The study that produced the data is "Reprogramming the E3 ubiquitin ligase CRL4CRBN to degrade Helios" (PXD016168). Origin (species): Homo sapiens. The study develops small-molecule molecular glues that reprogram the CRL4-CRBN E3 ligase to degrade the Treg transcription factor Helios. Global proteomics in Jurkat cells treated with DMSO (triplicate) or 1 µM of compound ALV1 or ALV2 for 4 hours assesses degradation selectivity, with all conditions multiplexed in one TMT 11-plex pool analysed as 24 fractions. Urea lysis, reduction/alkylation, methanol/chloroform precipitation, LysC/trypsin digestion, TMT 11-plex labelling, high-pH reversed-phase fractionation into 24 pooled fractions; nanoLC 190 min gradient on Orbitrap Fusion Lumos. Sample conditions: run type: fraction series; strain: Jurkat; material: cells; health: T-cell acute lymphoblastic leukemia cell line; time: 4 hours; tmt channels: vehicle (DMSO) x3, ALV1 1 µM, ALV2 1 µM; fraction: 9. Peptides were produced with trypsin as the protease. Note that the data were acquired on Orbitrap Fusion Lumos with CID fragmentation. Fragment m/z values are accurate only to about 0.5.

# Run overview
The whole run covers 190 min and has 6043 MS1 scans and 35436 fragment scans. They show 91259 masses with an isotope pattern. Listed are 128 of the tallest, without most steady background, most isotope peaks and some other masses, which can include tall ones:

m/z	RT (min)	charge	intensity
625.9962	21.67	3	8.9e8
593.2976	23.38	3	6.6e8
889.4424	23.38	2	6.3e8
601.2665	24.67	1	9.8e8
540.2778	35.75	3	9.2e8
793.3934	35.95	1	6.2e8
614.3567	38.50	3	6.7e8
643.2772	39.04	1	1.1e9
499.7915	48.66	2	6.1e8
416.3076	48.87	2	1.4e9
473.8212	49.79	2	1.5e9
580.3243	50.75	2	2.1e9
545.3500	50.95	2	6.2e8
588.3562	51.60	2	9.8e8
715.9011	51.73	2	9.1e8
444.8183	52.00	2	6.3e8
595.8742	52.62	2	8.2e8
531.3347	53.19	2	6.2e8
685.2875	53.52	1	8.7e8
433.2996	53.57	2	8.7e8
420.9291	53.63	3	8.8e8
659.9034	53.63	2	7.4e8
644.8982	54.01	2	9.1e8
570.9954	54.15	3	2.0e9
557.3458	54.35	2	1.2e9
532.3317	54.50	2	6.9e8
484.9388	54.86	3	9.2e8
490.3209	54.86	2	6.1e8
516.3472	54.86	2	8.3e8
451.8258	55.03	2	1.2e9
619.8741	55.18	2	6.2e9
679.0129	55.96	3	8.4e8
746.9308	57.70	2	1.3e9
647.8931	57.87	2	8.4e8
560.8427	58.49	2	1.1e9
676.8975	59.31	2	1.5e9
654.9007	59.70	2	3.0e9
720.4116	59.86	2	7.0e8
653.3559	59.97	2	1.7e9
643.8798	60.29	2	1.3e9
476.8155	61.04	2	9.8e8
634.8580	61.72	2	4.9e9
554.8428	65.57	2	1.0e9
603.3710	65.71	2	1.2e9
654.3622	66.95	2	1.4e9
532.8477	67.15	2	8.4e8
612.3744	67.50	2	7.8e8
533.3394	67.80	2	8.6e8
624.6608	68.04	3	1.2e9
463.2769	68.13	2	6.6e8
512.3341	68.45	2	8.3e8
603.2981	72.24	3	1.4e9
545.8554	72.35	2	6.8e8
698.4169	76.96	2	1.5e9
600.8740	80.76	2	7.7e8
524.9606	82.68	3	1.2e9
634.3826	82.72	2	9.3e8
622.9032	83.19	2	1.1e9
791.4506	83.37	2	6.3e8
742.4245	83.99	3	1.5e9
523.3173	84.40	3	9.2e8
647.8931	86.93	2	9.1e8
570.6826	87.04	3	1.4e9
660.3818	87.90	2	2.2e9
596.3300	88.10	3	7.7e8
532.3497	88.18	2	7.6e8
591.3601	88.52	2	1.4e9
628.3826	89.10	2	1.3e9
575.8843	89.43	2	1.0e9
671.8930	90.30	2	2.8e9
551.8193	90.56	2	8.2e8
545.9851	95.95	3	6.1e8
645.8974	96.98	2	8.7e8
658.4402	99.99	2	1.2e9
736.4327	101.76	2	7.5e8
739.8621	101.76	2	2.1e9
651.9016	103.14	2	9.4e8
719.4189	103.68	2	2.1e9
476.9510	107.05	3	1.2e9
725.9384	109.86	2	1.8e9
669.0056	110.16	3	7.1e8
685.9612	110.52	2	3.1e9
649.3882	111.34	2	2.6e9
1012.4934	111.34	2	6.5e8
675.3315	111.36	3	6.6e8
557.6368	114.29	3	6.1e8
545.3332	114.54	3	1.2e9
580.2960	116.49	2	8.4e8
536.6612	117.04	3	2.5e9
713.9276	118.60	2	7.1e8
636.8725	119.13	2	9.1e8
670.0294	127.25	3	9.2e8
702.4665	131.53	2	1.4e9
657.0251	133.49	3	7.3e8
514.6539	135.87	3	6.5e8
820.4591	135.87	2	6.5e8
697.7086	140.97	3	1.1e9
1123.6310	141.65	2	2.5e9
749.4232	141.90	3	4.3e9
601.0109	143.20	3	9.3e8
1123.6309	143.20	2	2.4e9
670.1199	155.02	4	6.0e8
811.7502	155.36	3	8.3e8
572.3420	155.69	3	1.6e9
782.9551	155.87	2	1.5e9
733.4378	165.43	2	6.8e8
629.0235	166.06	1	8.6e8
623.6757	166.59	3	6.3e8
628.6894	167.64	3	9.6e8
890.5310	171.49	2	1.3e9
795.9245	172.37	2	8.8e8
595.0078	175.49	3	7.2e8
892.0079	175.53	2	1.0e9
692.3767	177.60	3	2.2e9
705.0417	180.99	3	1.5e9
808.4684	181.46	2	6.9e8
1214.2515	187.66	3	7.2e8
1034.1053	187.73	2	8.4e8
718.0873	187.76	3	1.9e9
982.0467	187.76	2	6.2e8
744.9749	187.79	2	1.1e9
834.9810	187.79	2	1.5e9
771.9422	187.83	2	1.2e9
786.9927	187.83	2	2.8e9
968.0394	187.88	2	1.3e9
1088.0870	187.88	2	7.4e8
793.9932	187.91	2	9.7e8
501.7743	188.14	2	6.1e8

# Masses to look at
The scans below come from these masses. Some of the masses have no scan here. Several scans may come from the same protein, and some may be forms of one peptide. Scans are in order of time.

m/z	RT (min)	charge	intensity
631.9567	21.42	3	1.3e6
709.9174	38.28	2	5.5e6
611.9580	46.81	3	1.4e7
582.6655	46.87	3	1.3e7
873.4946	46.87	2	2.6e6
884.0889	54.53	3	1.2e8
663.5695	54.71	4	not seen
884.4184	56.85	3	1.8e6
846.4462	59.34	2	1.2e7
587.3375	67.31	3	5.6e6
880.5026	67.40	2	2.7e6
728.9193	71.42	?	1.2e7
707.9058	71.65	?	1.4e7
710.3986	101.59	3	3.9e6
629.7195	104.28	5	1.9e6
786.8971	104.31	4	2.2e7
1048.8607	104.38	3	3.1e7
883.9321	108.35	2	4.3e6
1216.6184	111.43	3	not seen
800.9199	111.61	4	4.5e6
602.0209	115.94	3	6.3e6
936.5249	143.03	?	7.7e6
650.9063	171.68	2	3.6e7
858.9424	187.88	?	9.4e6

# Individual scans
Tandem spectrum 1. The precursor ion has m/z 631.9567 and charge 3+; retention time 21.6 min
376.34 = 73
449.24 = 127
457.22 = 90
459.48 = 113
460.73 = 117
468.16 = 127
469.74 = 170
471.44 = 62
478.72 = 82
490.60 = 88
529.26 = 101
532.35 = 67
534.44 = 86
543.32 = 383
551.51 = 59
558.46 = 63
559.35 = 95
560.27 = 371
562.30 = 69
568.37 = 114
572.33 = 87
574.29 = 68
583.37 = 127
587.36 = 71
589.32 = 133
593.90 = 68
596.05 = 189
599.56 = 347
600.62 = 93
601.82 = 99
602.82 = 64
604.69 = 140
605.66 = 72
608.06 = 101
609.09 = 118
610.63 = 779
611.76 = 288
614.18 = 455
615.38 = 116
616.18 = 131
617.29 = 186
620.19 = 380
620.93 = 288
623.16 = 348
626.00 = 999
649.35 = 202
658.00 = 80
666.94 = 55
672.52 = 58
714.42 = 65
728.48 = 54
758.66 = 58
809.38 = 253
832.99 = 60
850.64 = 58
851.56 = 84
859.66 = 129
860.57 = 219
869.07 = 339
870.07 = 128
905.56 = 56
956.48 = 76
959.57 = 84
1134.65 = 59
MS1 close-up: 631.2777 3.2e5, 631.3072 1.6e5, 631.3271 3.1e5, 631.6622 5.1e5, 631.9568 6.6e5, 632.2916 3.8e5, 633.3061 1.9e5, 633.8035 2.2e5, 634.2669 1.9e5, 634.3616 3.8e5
Ion assignments: 449.24 y3, 562.30 y4, 649.35 y5, 809.38 y6, 956.48 y7, 478.72 y7^2, 583.37 b3, 543.32 b8^2, 623.16 b9^2, 666.94 b10^2, 860.57 b13^2, 460.73 b7-H2O^2, 534.44 b8-H2O^2, 658.00 b10-H2O^2, 714.42 b11-H2O^2, 851.56 b13-H2O^2, 469.74 b7^2 or y7-H2O^2, 626.00 p-H2O^3
Top candidate: (+229.16)-HSEGPSNFC(+57.02)SIC(+57.02)NR (0.99)
Protein: POZ-, AT hook-, and zinc finger-containing protein 1 (PATZ1, Q9HBE1)

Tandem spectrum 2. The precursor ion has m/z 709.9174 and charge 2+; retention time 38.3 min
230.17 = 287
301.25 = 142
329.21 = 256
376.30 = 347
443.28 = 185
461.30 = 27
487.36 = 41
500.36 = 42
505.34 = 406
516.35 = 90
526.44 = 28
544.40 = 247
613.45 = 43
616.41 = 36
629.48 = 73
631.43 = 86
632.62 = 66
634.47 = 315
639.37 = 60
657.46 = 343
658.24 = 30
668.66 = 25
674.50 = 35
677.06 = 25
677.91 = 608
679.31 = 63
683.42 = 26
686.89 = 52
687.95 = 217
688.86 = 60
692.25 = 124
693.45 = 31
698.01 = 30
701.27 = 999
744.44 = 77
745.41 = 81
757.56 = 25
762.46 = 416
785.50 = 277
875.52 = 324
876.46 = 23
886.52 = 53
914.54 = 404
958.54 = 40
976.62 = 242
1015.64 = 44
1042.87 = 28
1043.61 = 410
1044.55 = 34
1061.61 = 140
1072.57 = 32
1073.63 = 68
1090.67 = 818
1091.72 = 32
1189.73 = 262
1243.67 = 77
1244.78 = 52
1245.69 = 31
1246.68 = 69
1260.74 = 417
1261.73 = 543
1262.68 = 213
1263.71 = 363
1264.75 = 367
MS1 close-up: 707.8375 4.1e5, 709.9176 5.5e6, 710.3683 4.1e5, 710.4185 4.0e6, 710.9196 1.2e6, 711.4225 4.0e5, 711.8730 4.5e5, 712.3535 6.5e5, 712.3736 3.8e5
Ion assignments: 376.30 y1, 505.34 y2, 634.47 y3, 762.46 y4, 875.52 y5, 976.62 y6, 1090.67 y7, 329.21 b1, 443.28 b2, 544.40 b3, 657.46 b4, 785.50 b5, 914.54 b6, 1043.61 b7, 487.36 y2-H2O, 616.41 y3-H2O, 744.44 y4-H2O, 745.41 y4-NH3, 958.54 y6-H2O, 1072.57 y7-H2O, 1073.63 y7-NH3, 526.44 b3-H2O, 639.37 b4-H2O, 301.25 a1, 516.35 a3, 629.48 a4, 757.56 a5, 886.52 a6, 1015.64 a7, 701.27 p-H2O^2, 876.46 y5+i, 1044.55 b7+i, 1091.72 y7+i
Top candidate: (+229.16)-VNTLQEEK(+229.16) (0.99)
Protein: Zinc finger and BTB domain-containing protein 24 (ZBTB24, O43167)

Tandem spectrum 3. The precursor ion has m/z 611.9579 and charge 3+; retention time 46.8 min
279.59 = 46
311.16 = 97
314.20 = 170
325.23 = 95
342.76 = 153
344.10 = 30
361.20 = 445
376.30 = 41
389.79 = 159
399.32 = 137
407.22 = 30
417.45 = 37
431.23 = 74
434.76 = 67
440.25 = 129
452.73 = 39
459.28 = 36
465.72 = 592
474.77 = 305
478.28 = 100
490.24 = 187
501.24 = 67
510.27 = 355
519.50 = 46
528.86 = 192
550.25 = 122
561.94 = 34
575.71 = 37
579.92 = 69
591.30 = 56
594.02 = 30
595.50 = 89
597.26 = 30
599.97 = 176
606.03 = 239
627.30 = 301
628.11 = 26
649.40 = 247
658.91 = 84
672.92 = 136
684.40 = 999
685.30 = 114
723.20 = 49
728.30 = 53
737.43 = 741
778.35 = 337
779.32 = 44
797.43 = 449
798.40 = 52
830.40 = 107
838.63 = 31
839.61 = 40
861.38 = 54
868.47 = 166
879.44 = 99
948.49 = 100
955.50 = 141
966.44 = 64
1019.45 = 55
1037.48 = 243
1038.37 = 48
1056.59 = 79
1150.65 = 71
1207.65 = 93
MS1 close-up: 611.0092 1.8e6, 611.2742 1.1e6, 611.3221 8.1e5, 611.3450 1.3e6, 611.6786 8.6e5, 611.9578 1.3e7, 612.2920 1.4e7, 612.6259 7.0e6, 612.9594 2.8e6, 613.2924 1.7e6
Ion assignments: 361.20 y2, 490.24 y3, 627.30 y4, 314.20 y4^2, 684.40 y5, 342.76 y5^2, 797.43 y6, 399.32 y6^2, 868.47 y7, 434.76 y7^2, 955.50 y8, 478.28 y8^2, 1056.59 y9, 528.86 y9^2, 550.25 b2, 649.40 b3, 325.23 b3^2, 778.35 b4, 879.44 b5, 440.25 b5^2, 966.44 b6, 1037.48 b7, 519.50 b7^2, 1150.65 b8, 575.71 b8^2, 1207.65 b9, 672.92 b10^2, 737.43 b11^2, 830.40 b12^2, 344.10 y2-NH3, 861.38 b5-H2O, 948.49 b6-H2O, 474.77 b6-H2O^2, 1019.45 b7-H2O, 510.27 b7-H2O^2, 595.50 b9-H2O^2, 606.03 p-H2O^3, 628.11 y4+i, 685.30 y5+i, 779.32 b4+i, 798.40 y6+i, 1038.37 b7+i
Top candidate: (+229.16)-C(+57.02)C(+57.02)VETSALGHEWR (0.99)
Protein: Pericentrin (PCNT, O95613)

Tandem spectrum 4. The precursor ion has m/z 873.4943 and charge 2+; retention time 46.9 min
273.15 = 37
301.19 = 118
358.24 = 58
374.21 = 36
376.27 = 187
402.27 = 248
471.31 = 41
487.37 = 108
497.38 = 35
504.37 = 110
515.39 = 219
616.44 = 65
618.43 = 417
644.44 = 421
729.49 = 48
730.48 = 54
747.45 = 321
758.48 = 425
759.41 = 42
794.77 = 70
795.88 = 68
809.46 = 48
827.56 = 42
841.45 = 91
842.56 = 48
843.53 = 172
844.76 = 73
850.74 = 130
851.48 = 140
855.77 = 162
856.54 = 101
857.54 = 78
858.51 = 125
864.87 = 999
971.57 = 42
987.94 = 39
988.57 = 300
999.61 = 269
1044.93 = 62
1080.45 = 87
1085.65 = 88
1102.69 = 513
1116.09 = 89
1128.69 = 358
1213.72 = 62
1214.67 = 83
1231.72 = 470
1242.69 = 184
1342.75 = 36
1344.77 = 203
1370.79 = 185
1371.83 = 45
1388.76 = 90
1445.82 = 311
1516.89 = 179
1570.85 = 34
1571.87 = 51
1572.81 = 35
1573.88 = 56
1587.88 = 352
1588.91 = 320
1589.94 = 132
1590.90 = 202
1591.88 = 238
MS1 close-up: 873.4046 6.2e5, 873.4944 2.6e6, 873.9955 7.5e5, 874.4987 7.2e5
Ion assignments: 376.27 y1, 504.37 y2, 618.43 y3, 747.45 y4, 988.57 y6, 1102.69 y7, 1231.72 y8, 1344.77 y9, 1445.82 y10, 301.19 b1, 402.27 b2, 515.39 b3, 644.44 b4, 758.48 b5, 999.61 b7, 1128.69 b8, 1242.69 b9, 1370.79 b10, 358.24 y1-H2O, 729.49 y4-H2O, 858.51 y5-NH3, 1085.65 y7-NH3, 1213.72 y8-H2O, 497.38 b3-H2O, 273.15 a1, 374.21 a2, 843.53 a6, 1342.75 a10, 487.37 a3 or y2-NH3, 1214.67 y8-NH3 or a9, 864.87 p-H2O^2, 759.41 b5+i, 1371.83 b10+i
Top candidate: (+229.16)-ATIENLQENQK(+229.16) (0.99)
Protein: Pericentrin (PCNT, O95613)

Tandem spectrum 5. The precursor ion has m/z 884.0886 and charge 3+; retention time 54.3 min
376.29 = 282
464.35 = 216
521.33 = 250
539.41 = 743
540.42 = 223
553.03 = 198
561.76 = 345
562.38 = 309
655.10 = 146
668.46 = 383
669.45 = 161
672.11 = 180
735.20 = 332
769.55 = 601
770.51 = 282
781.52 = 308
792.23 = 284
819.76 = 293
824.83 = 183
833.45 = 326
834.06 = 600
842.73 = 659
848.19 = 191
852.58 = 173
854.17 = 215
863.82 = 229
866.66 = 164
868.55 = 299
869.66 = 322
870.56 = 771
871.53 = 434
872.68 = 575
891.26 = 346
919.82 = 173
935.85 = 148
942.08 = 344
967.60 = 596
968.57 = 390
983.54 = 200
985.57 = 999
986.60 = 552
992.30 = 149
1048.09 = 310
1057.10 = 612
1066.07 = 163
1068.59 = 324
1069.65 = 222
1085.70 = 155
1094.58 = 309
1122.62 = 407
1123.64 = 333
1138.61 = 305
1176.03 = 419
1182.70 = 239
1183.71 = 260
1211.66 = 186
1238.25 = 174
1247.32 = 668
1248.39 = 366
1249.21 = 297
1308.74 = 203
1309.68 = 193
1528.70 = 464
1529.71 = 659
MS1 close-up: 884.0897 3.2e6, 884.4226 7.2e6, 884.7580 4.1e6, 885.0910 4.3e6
Ion assignments: 376.29 y1, 539.41 y2, 668.46 y3, 769.55 y4, 870.56 y5, 985.57 y6, 1122.62 y7, 1308.74 y9, 655.10 y9^2, 735.20 y10^2, 792.23 y11^2, 842.73 y12^2, 935.85 y14^2, 464.35 b2, 521.33 b3, 781.52 b5, 868.55 b6, 967.60 b7, 1068.59 b8, 1182.70 b9, 672.11 b10^2, 1528.70 b12, 833.45 b13^2, 891.26 b14^2, 992.30 b16^2, 852.58 y5-H2O, 540.42 y2+i, 669.45 y3+i, 770.51 y4+i, 871.53 y5+i, 968.57 b7+i, 986.60 y6+i, 1069.65 b8+i, 1123.64 y7+i, 1309.68 y9+i
Top candidate: (+229.16)-AYGPYSVTNC(+57.02)GEHDTTEYK(+229.16) (0.99)
Protein: Tyrosine-protein phosphatase non-receptor type 6 (PTPN6, P29350)

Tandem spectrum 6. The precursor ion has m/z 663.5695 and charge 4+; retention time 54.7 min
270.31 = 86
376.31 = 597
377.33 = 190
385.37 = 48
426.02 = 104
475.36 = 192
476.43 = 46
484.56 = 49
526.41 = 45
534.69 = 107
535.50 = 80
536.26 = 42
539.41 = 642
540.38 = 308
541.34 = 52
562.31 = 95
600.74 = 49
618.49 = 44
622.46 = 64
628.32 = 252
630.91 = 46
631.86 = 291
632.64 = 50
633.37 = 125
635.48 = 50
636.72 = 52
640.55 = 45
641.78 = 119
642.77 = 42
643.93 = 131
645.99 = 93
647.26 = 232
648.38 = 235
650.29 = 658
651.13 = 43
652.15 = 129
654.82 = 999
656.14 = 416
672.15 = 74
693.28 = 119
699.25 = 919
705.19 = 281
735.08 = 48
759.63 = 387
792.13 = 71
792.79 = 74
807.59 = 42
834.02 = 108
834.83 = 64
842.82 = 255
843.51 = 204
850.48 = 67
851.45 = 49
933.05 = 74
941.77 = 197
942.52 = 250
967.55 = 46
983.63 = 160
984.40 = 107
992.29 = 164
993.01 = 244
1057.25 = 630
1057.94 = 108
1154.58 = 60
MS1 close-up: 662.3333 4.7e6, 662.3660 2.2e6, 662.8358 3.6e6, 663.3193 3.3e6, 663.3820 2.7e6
Ion assignments: 376.31 y1, 539.41 y2, 270.31 y2^2, 385.37 y4^2, 654.82 y9^2, 735.08 y10^2, 792.13 y11^2, 842.82 y12^2, 618.49 b4, 941.77 b15^2, 992.29 b16^2, 645.99 y9-H2O^2, 850.48 b6-H2O, 377.33 y1+i, 540.38 y2+i
Top candidate: (+229.16)-AYGPYSVTNC(+57.02)GEHDTTEYK(+229.16) selected as M+1 (0.90) or (+229.16)-AYGPYSVTN(+0.98)C(+57.02)GEHDTTEYK(+229.16) (0.10)
Protein: Tyrosine-protein phosphatase non-receptor type 6 (PTPN6, P29350)

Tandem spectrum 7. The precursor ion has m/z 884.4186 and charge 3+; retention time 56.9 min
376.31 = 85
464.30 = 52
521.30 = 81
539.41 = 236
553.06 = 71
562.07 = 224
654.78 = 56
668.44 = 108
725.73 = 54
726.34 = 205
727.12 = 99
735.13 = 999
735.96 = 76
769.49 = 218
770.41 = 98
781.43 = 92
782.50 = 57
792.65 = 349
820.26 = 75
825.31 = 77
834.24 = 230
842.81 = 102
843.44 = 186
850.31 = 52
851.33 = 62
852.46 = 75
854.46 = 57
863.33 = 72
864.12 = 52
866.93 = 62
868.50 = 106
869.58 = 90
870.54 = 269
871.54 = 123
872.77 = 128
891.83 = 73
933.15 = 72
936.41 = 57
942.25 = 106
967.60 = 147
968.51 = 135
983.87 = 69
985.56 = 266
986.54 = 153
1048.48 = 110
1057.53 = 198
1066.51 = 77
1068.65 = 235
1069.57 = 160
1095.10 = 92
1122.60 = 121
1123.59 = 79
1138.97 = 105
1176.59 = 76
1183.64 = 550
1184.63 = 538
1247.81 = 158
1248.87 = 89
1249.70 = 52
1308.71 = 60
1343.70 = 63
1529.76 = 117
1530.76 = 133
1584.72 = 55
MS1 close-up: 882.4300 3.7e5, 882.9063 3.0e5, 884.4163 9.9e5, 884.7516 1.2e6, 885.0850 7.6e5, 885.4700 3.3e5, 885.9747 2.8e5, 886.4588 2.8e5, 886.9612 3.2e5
Compared with scan 5, the neutral mass is about 0.99 Da heavier. Shared peaks include that scan's y5, y6, y7, y9, y9^2, y10^2, y11^2 and y12^2.
Ion assignments: 376.31 y1, 539.41 y2, 668.44 y3, 769.49 y4, 870.54 y5, 985.56 y6, 1122.60 y7, 562.07 y7^2, 1308.71 y9, 654.78 y9^2, 735.13 y10^2, 792.65 y11^2, 842.81 y12^2, 464.30 b2, 521.30 b3, 781.43 b5, 868.50 b6, 967.60 b7, 1068.65 b8, 1183.64 b9, 1343.70 b10, 1529.76 b12, 942.25 b15^2, 1138.97 b18^2, 852.46 y5-H2O, 933.15 b15-H2O^2, 834.24 b13^2 or y12-H2O^2, 770.41 y4+i, 782.50 b5+i, 871.54 y5+i, 986.54 y6+i, 1069.57 b8+i, 1123.59 y7+i, 1530.76 b12+i
Top candidate: (+229.16)-AYGPYSVTN(+0.98)C(+57.02)GEHDTTEYK(+229.16) (0.99)
Protein: Tyrosine-protein phosphatase non-receptor type 6 (PTPN6, P29350)

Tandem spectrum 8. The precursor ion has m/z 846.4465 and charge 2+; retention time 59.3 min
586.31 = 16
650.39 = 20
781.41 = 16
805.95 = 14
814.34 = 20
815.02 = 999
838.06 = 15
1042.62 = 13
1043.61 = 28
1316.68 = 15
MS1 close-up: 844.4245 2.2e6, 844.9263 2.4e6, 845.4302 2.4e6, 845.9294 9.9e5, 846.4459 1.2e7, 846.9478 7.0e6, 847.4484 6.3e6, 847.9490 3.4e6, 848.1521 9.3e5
Ion assignments: 650.39 b4
Top candidate: (+229.16)-M(+15.99)SGEPIQTVESIR (0.60)
Protein: Regulation of nuclear pre-mRNA domain-containing protein 2 (RPRD2, Q5VT52), if the peptide is right

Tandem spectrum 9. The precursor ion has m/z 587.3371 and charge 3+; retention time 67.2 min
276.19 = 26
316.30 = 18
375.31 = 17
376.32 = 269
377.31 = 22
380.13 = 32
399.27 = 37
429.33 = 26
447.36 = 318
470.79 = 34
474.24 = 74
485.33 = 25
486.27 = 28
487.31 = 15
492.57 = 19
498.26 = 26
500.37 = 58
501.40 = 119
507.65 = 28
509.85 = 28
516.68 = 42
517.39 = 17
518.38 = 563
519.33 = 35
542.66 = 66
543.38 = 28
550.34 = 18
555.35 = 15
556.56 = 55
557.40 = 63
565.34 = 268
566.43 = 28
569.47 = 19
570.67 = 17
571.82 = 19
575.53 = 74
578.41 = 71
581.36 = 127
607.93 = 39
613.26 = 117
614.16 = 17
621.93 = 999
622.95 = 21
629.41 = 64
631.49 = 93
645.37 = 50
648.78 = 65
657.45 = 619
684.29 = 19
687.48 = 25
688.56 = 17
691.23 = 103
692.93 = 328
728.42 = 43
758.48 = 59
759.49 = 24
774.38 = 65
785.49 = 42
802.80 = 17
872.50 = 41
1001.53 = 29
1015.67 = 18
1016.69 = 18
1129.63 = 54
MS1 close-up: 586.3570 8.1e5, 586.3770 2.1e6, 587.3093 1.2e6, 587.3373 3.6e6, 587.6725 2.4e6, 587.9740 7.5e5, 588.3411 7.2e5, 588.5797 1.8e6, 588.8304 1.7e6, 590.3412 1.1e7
Ion assignments: 376.32 y1, 447.36 y2, 518.38 y3, 631.49 y4, 607.93 y9^2, 645.37 b5, 758.48 b6, 872.50 b7, 1001.53 b8, 1129.63 b9, 565.34 b9^2, 621.93 b10^2, 657.45 b11^2, 692.93 b12^2, 429.33 y2-H2O, 500.37 y3-H2O, 501.40 b8^2 or y3-NH3, 581.36 p-H2O^3, 377.31 y1+i, 519.33 y3+i
Top candidate: (+229.16)-GDSGVLNEQIAAK(+229.16) (0.99)
Protein: Zinc finger and BTB domain-containing protein 24 (ZBTB24, O43167)

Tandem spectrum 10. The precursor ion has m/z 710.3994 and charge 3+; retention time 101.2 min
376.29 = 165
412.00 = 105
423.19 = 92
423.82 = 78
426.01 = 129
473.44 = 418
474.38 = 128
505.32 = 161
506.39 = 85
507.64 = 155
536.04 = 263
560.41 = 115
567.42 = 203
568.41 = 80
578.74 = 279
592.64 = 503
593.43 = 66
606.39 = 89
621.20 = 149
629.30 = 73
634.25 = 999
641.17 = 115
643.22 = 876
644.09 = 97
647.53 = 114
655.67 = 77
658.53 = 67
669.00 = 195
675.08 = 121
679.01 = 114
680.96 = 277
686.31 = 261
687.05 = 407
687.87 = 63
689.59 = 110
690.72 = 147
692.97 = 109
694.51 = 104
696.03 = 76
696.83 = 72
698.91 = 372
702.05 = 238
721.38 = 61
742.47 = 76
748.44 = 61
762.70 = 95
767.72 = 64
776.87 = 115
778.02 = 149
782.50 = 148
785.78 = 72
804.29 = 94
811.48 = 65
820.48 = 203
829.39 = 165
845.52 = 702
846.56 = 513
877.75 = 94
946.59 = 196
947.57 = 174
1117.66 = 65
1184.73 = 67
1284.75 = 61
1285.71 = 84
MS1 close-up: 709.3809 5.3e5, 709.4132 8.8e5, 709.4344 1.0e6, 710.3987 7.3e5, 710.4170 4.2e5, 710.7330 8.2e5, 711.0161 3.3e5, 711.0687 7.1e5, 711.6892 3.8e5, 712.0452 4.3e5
Ion assignments: 376.29 y1, 473.44 y2, 560.41 y3, 647.53 y4, 748.44 y5, 845.52 y6, 946.59 y7, 567.42 b3, 426.01 b5^2, 536.04 b7^2, 592.64 b8^2, 1284.75 b9, 643.22 b9^2, 829.39 b13^2, 877.75 b14^2, 474.38 y2+i, 568.41 b3+i
Top candidate: (+229.16)-SLHPWYGITPTSSPK(+229.16) (0.99)
Protein: MICAL-like protein 1 (MICALL1, Q8N3F8)

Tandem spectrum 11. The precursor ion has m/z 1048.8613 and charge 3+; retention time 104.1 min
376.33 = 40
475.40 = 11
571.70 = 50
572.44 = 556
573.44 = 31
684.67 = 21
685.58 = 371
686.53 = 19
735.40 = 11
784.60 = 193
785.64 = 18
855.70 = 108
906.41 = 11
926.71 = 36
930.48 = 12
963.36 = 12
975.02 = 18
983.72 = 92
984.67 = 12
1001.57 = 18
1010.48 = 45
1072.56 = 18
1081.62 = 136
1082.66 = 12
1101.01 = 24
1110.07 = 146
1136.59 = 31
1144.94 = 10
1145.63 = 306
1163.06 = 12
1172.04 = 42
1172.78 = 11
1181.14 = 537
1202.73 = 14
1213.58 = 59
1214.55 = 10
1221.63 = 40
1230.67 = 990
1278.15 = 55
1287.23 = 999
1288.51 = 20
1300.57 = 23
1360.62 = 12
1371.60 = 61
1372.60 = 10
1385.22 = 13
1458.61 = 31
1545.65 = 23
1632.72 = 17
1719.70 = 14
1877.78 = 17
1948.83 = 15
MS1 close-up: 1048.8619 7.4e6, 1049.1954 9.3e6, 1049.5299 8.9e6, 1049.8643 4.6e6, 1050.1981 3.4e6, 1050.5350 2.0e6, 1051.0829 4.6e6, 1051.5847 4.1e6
Ion assignments: 376.33 y1, 475.40 y2, 572.44 y3, 685.58 y4, 784.60 y5, 855.70 y6, 926.71 y7, 983.72 y8, 735.40 b6, 906.41 b9, 1213.58 b12, 1300.57 b13, 1371.60 b14, 1458.61 b15, 1545.65 b16, 1632.72 b17, 1877.78 b20, 1948.83 b21, 1010.48 b22^2, 1081.62 b24^2, 1110.07 b25^2, 1145.63 b26^2, 1181.14 b27^2, 1230.67 b28^2, 1287.23 b29^2, 1101.01 b25-H2O^2, 1136.59 b26-H2O^2, 1172.04 b27-H2O^2, 1221.63 b28-H2O^2, 1278.15 b29-H2O^2, 573.44 y3+i, 686.53 y4+i, 785.64 y5+i, 984.67 y8+i, 1214.55 b12+i, 1372.60 b14+i
Top candidate: (+229.16)-SGGGSC(+57.02)GGGGSYSASSSSSAAAAAGAAVLPVK(+229.16) (0.99)
Protein: Polycomb protein SUZ12 (SUZ12, Q15022)

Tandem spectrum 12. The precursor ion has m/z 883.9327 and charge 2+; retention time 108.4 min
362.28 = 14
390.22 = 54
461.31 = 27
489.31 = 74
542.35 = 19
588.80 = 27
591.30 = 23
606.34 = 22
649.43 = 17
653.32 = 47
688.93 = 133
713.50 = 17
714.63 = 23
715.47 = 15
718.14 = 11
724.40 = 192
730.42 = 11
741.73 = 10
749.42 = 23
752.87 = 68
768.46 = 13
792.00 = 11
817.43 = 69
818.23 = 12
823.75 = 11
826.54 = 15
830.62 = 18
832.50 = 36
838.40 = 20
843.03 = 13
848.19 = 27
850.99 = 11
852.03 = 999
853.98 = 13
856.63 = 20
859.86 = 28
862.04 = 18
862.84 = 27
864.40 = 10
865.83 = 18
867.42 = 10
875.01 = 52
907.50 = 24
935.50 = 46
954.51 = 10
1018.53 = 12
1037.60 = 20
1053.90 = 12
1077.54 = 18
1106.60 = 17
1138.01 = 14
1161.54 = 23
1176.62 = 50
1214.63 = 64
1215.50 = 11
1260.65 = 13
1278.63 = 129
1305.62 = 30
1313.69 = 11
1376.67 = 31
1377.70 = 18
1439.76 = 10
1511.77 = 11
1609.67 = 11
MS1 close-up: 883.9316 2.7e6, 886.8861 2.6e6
Ion assignments: 606.34 y5, 832.50 y7, 591.30 y9^2, 1278.63 y10, 390.22 b1, 489.31 b2, 749.42 b4, 935.50 b5, 1161.54 b7, 461.31 a2, 907.50 a5, 875.01 p-H2O^2
Top candidate: (+229.16)-C(+57.02)VPYWPEVGM(+15.99)QR (0.99)
Protein: Tyrosine-protein phosphatase non-receptor type 6 (PTPN6, P29350)

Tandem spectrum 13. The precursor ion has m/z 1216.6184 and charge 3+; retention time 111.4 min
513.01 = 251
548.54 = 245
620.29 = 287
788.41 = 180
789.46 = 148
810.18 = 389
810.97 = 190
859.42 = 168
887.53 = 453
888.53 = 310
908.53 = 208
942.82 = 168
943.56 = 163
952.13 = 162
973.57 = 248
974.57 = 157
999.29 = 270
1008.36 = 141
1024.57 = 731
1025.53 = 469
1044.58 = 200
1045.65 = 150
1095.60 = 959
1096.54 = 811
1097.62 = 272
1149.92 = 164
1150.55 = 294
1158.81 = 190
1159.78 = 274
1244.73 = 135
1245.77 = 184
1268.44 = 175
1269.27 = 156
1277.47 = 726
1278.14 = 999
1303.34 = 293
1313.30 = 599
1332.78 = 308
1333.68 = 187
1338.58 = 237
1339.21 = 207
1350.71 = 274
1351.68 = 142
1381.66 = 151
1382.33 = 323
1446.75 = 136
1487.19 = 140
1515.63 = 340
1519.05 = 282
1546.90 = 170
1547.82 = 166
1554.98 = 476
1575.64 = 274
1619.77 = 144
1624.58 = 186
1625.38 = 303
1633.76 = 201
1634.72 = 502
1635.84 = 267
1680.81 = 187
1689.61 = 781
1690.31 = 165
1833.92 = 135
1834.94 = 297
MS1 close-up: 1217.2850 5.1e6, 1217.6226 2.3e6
Ion assignments: 973.57 y9, 1044.58 y10, 1244.73 y12, 1546.90 y15, 1633.76 y16, 1833.92 y18, 1277.47 y26^2, 620.29 b4, 788.41 b6, 887.53 b7, 1024.57 b8, 513.01 b8^2, 1095.60 b9, 548.54 b9^2, 1350.71 b12, 810.18 b15^2, 1008.36 b19^2, 1338.58 b26^2, 1624.58 b32^2, 1332.78 b12-H2O, 999.29 b19-H2O^2, 1381.66 b27^2 or y28^2, 888.53 b7+i, 974.57 y9+i, 1025.53 b8+i, 1045.65 y10+i, 1096.54 b9+i, 1333.68 b12-H2O+i, 1351.68 b12+i, 1547.82 y15+i
Top candidate: (+229.16)-SSSEPAVHAPGTPGNPVSLSTNSSLASSGELVEPR (0.99)
Protein: MICAL-like protein 1 (MICALL1, Q8N3F8)

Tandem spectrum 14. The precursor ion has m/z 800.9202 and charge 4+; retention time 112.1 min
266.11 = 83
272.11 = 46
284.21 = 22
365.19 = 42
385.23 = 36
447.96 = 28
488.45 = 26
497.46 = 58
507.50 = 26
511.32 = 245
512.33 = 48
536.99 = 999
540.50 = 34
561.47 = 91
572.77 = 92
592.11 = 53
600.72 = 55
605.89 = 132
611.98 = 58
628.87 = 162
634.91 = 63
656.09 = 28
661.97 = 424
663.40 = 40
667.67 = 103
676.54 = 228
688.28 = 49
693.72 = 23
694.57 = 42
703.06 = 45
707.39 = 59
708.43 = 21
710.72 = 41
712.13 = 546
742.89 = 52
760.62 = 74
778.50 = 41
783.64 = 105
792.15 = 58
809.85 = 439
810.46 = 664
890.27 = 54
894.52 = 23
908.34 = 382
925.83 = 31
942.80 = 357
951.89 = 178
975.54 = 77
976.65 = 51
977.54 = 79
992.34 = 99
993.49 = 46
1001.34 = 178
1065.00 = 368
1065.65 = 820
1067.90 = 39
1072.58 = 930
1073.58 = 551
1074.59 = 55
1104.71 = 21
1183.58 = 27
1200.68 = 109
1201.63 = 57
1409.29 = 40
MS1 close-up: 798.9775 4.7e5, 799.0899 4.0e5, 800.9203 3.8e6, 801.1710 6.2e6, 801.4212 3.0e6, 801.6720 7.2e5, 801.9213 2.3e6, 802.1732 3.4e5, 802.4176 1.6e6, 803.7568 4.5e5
Ion assignments: 272.11 y2, 385.23 y3, 663.40 y5, 1072.58 y9, 536.99 y9^2, 1200.68 y10, 792.15 y14^2, 890.27 y16^2, 925.83 y17^2, 894.52 b6, 447.96 b6^2, 497.46 b7^2, 561.47 b8^2, 611.98 b9^2, 676.54 b10^2, 712.13 b11^2, 760.62 b12^2, 809.85 b13^2, 908.34 b15^2, 951.89 b16^2, 1001.34 b17^2, 1065.00 b18^2, 1183.58 y10-NH3, 1073.58 y9+i, 1201.63 y10+i
Top candidate: (+229.16)-NHVDAQVQTEAPVPVSVQPPSQYDIPR (0.99)
Protein: Cytoplasmic dynein 2 intermediate chain 2 (DYNC2I2, Q96EX3)

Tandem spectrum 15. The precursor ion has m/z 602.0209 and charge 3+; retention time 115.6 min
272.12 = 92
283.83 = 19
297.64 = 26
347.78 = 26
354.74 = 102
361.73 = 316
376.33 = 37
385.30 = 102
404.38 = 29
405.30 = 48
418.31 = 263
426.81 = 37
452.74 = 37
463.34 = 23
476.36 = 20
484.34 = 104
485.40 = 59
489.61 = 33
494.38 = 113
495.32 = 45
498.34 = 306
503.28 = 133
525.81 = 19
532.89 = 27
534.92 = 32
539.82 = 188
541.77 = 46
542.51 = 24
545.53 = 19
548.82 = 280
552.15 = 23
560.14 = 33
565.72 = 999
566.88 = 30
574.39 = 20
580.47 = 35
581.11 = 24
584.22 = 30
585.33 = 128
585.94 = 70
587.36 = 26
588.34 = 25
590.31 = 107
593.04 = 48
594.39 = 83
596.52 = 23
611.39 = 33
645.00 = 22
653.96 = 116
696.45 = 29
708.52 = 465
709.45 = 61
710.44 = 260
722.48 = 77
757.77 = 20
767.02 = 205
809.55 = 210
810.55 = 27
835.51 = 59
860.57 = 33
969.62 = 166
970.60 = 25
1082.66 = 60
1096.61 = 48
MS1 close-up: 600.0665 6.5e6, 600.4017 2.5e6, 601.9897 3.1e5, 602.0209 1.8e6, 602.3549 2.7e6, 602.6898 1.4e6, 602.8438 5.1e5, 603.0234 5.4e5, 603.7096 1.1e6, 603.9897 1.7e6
Ion assignments: 272.12 y2, 385.30 y3, 498.34 y4, 611.39 y5, 708.52 y6, 354.74 y6^2, 809.55 y7, 405.30 y7^2, 969.62 y8, 1082.66 y9, 541.77 y9^2, 594.39 b4, 722.48 b5, 361.73 b5^2, 835.51 b6, 418.31 b6^2, 1096.61 b8, 548.82 b8^2, 653.96 b10^2, 767.02 b12^2, 539.82 b8-H2O^2, 710.44 b11^2 or y13-H2O^2, 709.45 y6+i, 810.55 y7+i, 970.60 y8+i
Top candidate: (+229.16)-HGAVQLC(+57.02)TPLLLPR (0.99)
Protein: eIF-2-alpha kinase GCN2 (EIF2AK4, Q9P2K8)

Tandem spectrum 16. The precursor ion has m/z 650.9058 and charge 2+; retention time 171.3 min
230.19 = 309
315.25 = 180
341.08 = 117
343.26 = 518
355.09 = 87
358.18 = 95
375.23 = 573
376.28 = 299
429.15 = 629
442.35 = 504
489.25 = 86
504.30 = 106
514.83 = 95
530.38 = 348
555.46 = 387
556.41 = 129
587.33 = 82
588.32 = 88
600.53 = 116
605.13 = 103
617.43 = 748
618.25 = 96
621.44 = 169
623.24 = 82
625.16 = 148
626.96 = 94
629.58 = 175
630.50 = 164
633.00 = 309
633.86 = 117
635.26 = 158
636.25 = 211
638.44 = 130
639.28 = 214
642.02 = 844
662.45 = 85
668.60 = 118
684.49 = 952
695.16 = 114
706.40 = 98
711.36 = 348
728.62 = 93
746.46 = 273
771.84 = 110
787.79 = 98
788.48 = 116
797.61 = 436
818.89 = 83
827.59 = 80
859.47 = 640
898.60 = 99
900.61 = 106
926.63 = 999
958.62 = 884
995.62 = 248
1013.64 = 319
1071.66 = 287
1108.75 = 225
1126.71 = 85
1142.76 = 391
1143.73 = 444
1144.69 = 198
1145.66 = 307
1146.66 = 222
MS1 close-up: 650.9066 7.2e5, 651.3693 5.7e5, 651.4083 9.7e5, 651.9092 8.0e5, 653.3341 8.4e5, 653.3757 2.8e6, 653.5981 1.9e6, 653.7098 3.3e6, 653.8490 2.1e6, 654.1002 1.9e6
Ion assignments: 375.23 y3, 504.30 y4, 617.43 y5, 746.46 y6, 859.47 y7, 958.62 y8, 343.26 b1, 442.35 b2, 555.46 b3, 684.49 b4, 797.61 b5, 926.63 b6, 1013.64 b7, 1126.71 b8, 995.62 b7-H2O, 1108.75 b8-H2O, 315.25 a1, 898.60 a6, 642.02 p-H2O^2, 556.41 b3+i, 618.25 y5+i
Top candidate: (+229.16)-LVLELESLR (0.99)
Protein: Pericentrin (PCNT, O95613)

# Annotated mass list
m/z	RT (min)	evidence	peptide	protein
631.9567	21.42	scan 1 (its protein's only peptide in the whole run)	(+229.16)-HSEGPSNFC(+57.02)SIC(+57.02)NR	PATZ1 (rests on one peptide)
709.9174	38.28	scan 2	(+229.16)-VNTLQEEK(+229.16)	ZBTB24
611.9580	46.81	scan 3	(+229.16)-C(+57.02)C(+57.02)VETSALGHEWR	PCNT
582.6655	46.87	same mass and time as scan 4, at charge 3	(+229.16)-ATIENLQENQK(+229.16)	PCNT
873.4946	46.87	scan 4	(+229.16)-ATIENLQENQK(+229.16)	PCNT
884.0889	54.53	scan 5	(+229.16)-AYGPYSVTNC(+57.02)GEHDTTEYK(+229.16)	PTPN6
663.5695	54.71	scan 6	(+229.16)-AYGPYSVTNC(+57.02)GEHDTTEYK(+229.16) selected as M+1	PTPN6
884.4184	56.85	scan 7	(+229.16)-AYGPYSVTN(+0.98)C(+57.02)GEHDTTEYK(+229.16)	PTPN6
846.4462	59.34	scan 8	(+229.16)-M(+15.99)SGEPIQTVESIR (uncertain)	RPRD2, if the peptide is right
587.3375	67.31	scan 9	(+229.16)-GDSGVLNEQIAAK(+229.16)	ZBTB24
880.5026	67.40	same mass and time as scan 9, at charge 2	(+229.16)-GDSGVLNEQIAAK(+229.16)	ZBTB24
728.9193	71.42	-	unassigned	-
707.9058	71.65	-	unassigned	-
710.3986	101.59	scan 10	(+229.16)-SLHPWYGITPTSSPK(+229.16)	MICALL1
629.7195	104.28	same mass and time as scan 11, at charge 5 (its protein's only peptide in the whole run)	(+229.16)-SGGGSC(+57.02)GGGGSYSASSSSSAAAAAGAAVLPVK(+229.16)	SUZ12 (rests on one peptide)
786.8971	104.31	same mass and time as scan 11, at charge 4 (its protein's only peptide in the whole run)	(+229.16)-SGGGSC(+57.02)GGGGSYSASSSSSAAAAAGAAVLPVK(+229.16)	SUZ12 (rests on one peptide)
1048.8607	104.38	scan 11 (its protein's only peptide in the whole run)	(+229.16)-SGGGSC(+57.02)GGGGSYSASSSSSAAAAAGAAVLPVK(+229.16)	SUZ12 (rests on one peptide)
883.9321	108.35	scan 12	(+229.16)-C(+57.02)VPYWPEVGM(+15.99)QR	PTPN6
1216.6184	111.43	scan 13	(+229.16)-SSSEPAVHAPGTPGNPVSLSTNSSLASSGELVEPR	MICALL1
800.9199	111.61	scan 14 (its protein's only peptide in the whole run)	(+229.16)-NHVDAQVQTEAPVPVSVQPPSQYDIPR	DYNC2I2 (rests on one peptide)
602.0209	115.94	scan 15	(+229.16)-HGAVQLC(+57.02)TPLLLPR	EIF2AK4
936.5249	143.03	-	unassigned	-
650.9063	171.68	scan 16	(+229.16)-LVLELESLR	PCNT
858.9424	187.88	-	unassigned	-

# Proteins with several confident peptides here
- Scans 2 and 9: 2 peptides of Zinc finger and BTB domain-containing protein 24 (ZBTB24, O43167). These scans cover residues 168-175 and 202-214 of its 697 residues.
- Scans 3, 4 and 16: 3 peptides of Pericentrin (PCNT, O95613). These scans cover residues 624-636, 1361-1369 and 1719-1729 of its 3336 residues.
- Scans 5, 6, 7 and 12: 2 peptides of Tyrosine-protein phosphatase non-receptor type 6 (PTPN6, P29350). These scans cover residues 361-391 of its 595 residues.
- Scans 10 and 13: 2 peptides of MICAL-like protein 1 (MICALL1, Q8N3F8). These scans cover residues 459-473 and 536-570 of its 863 residues.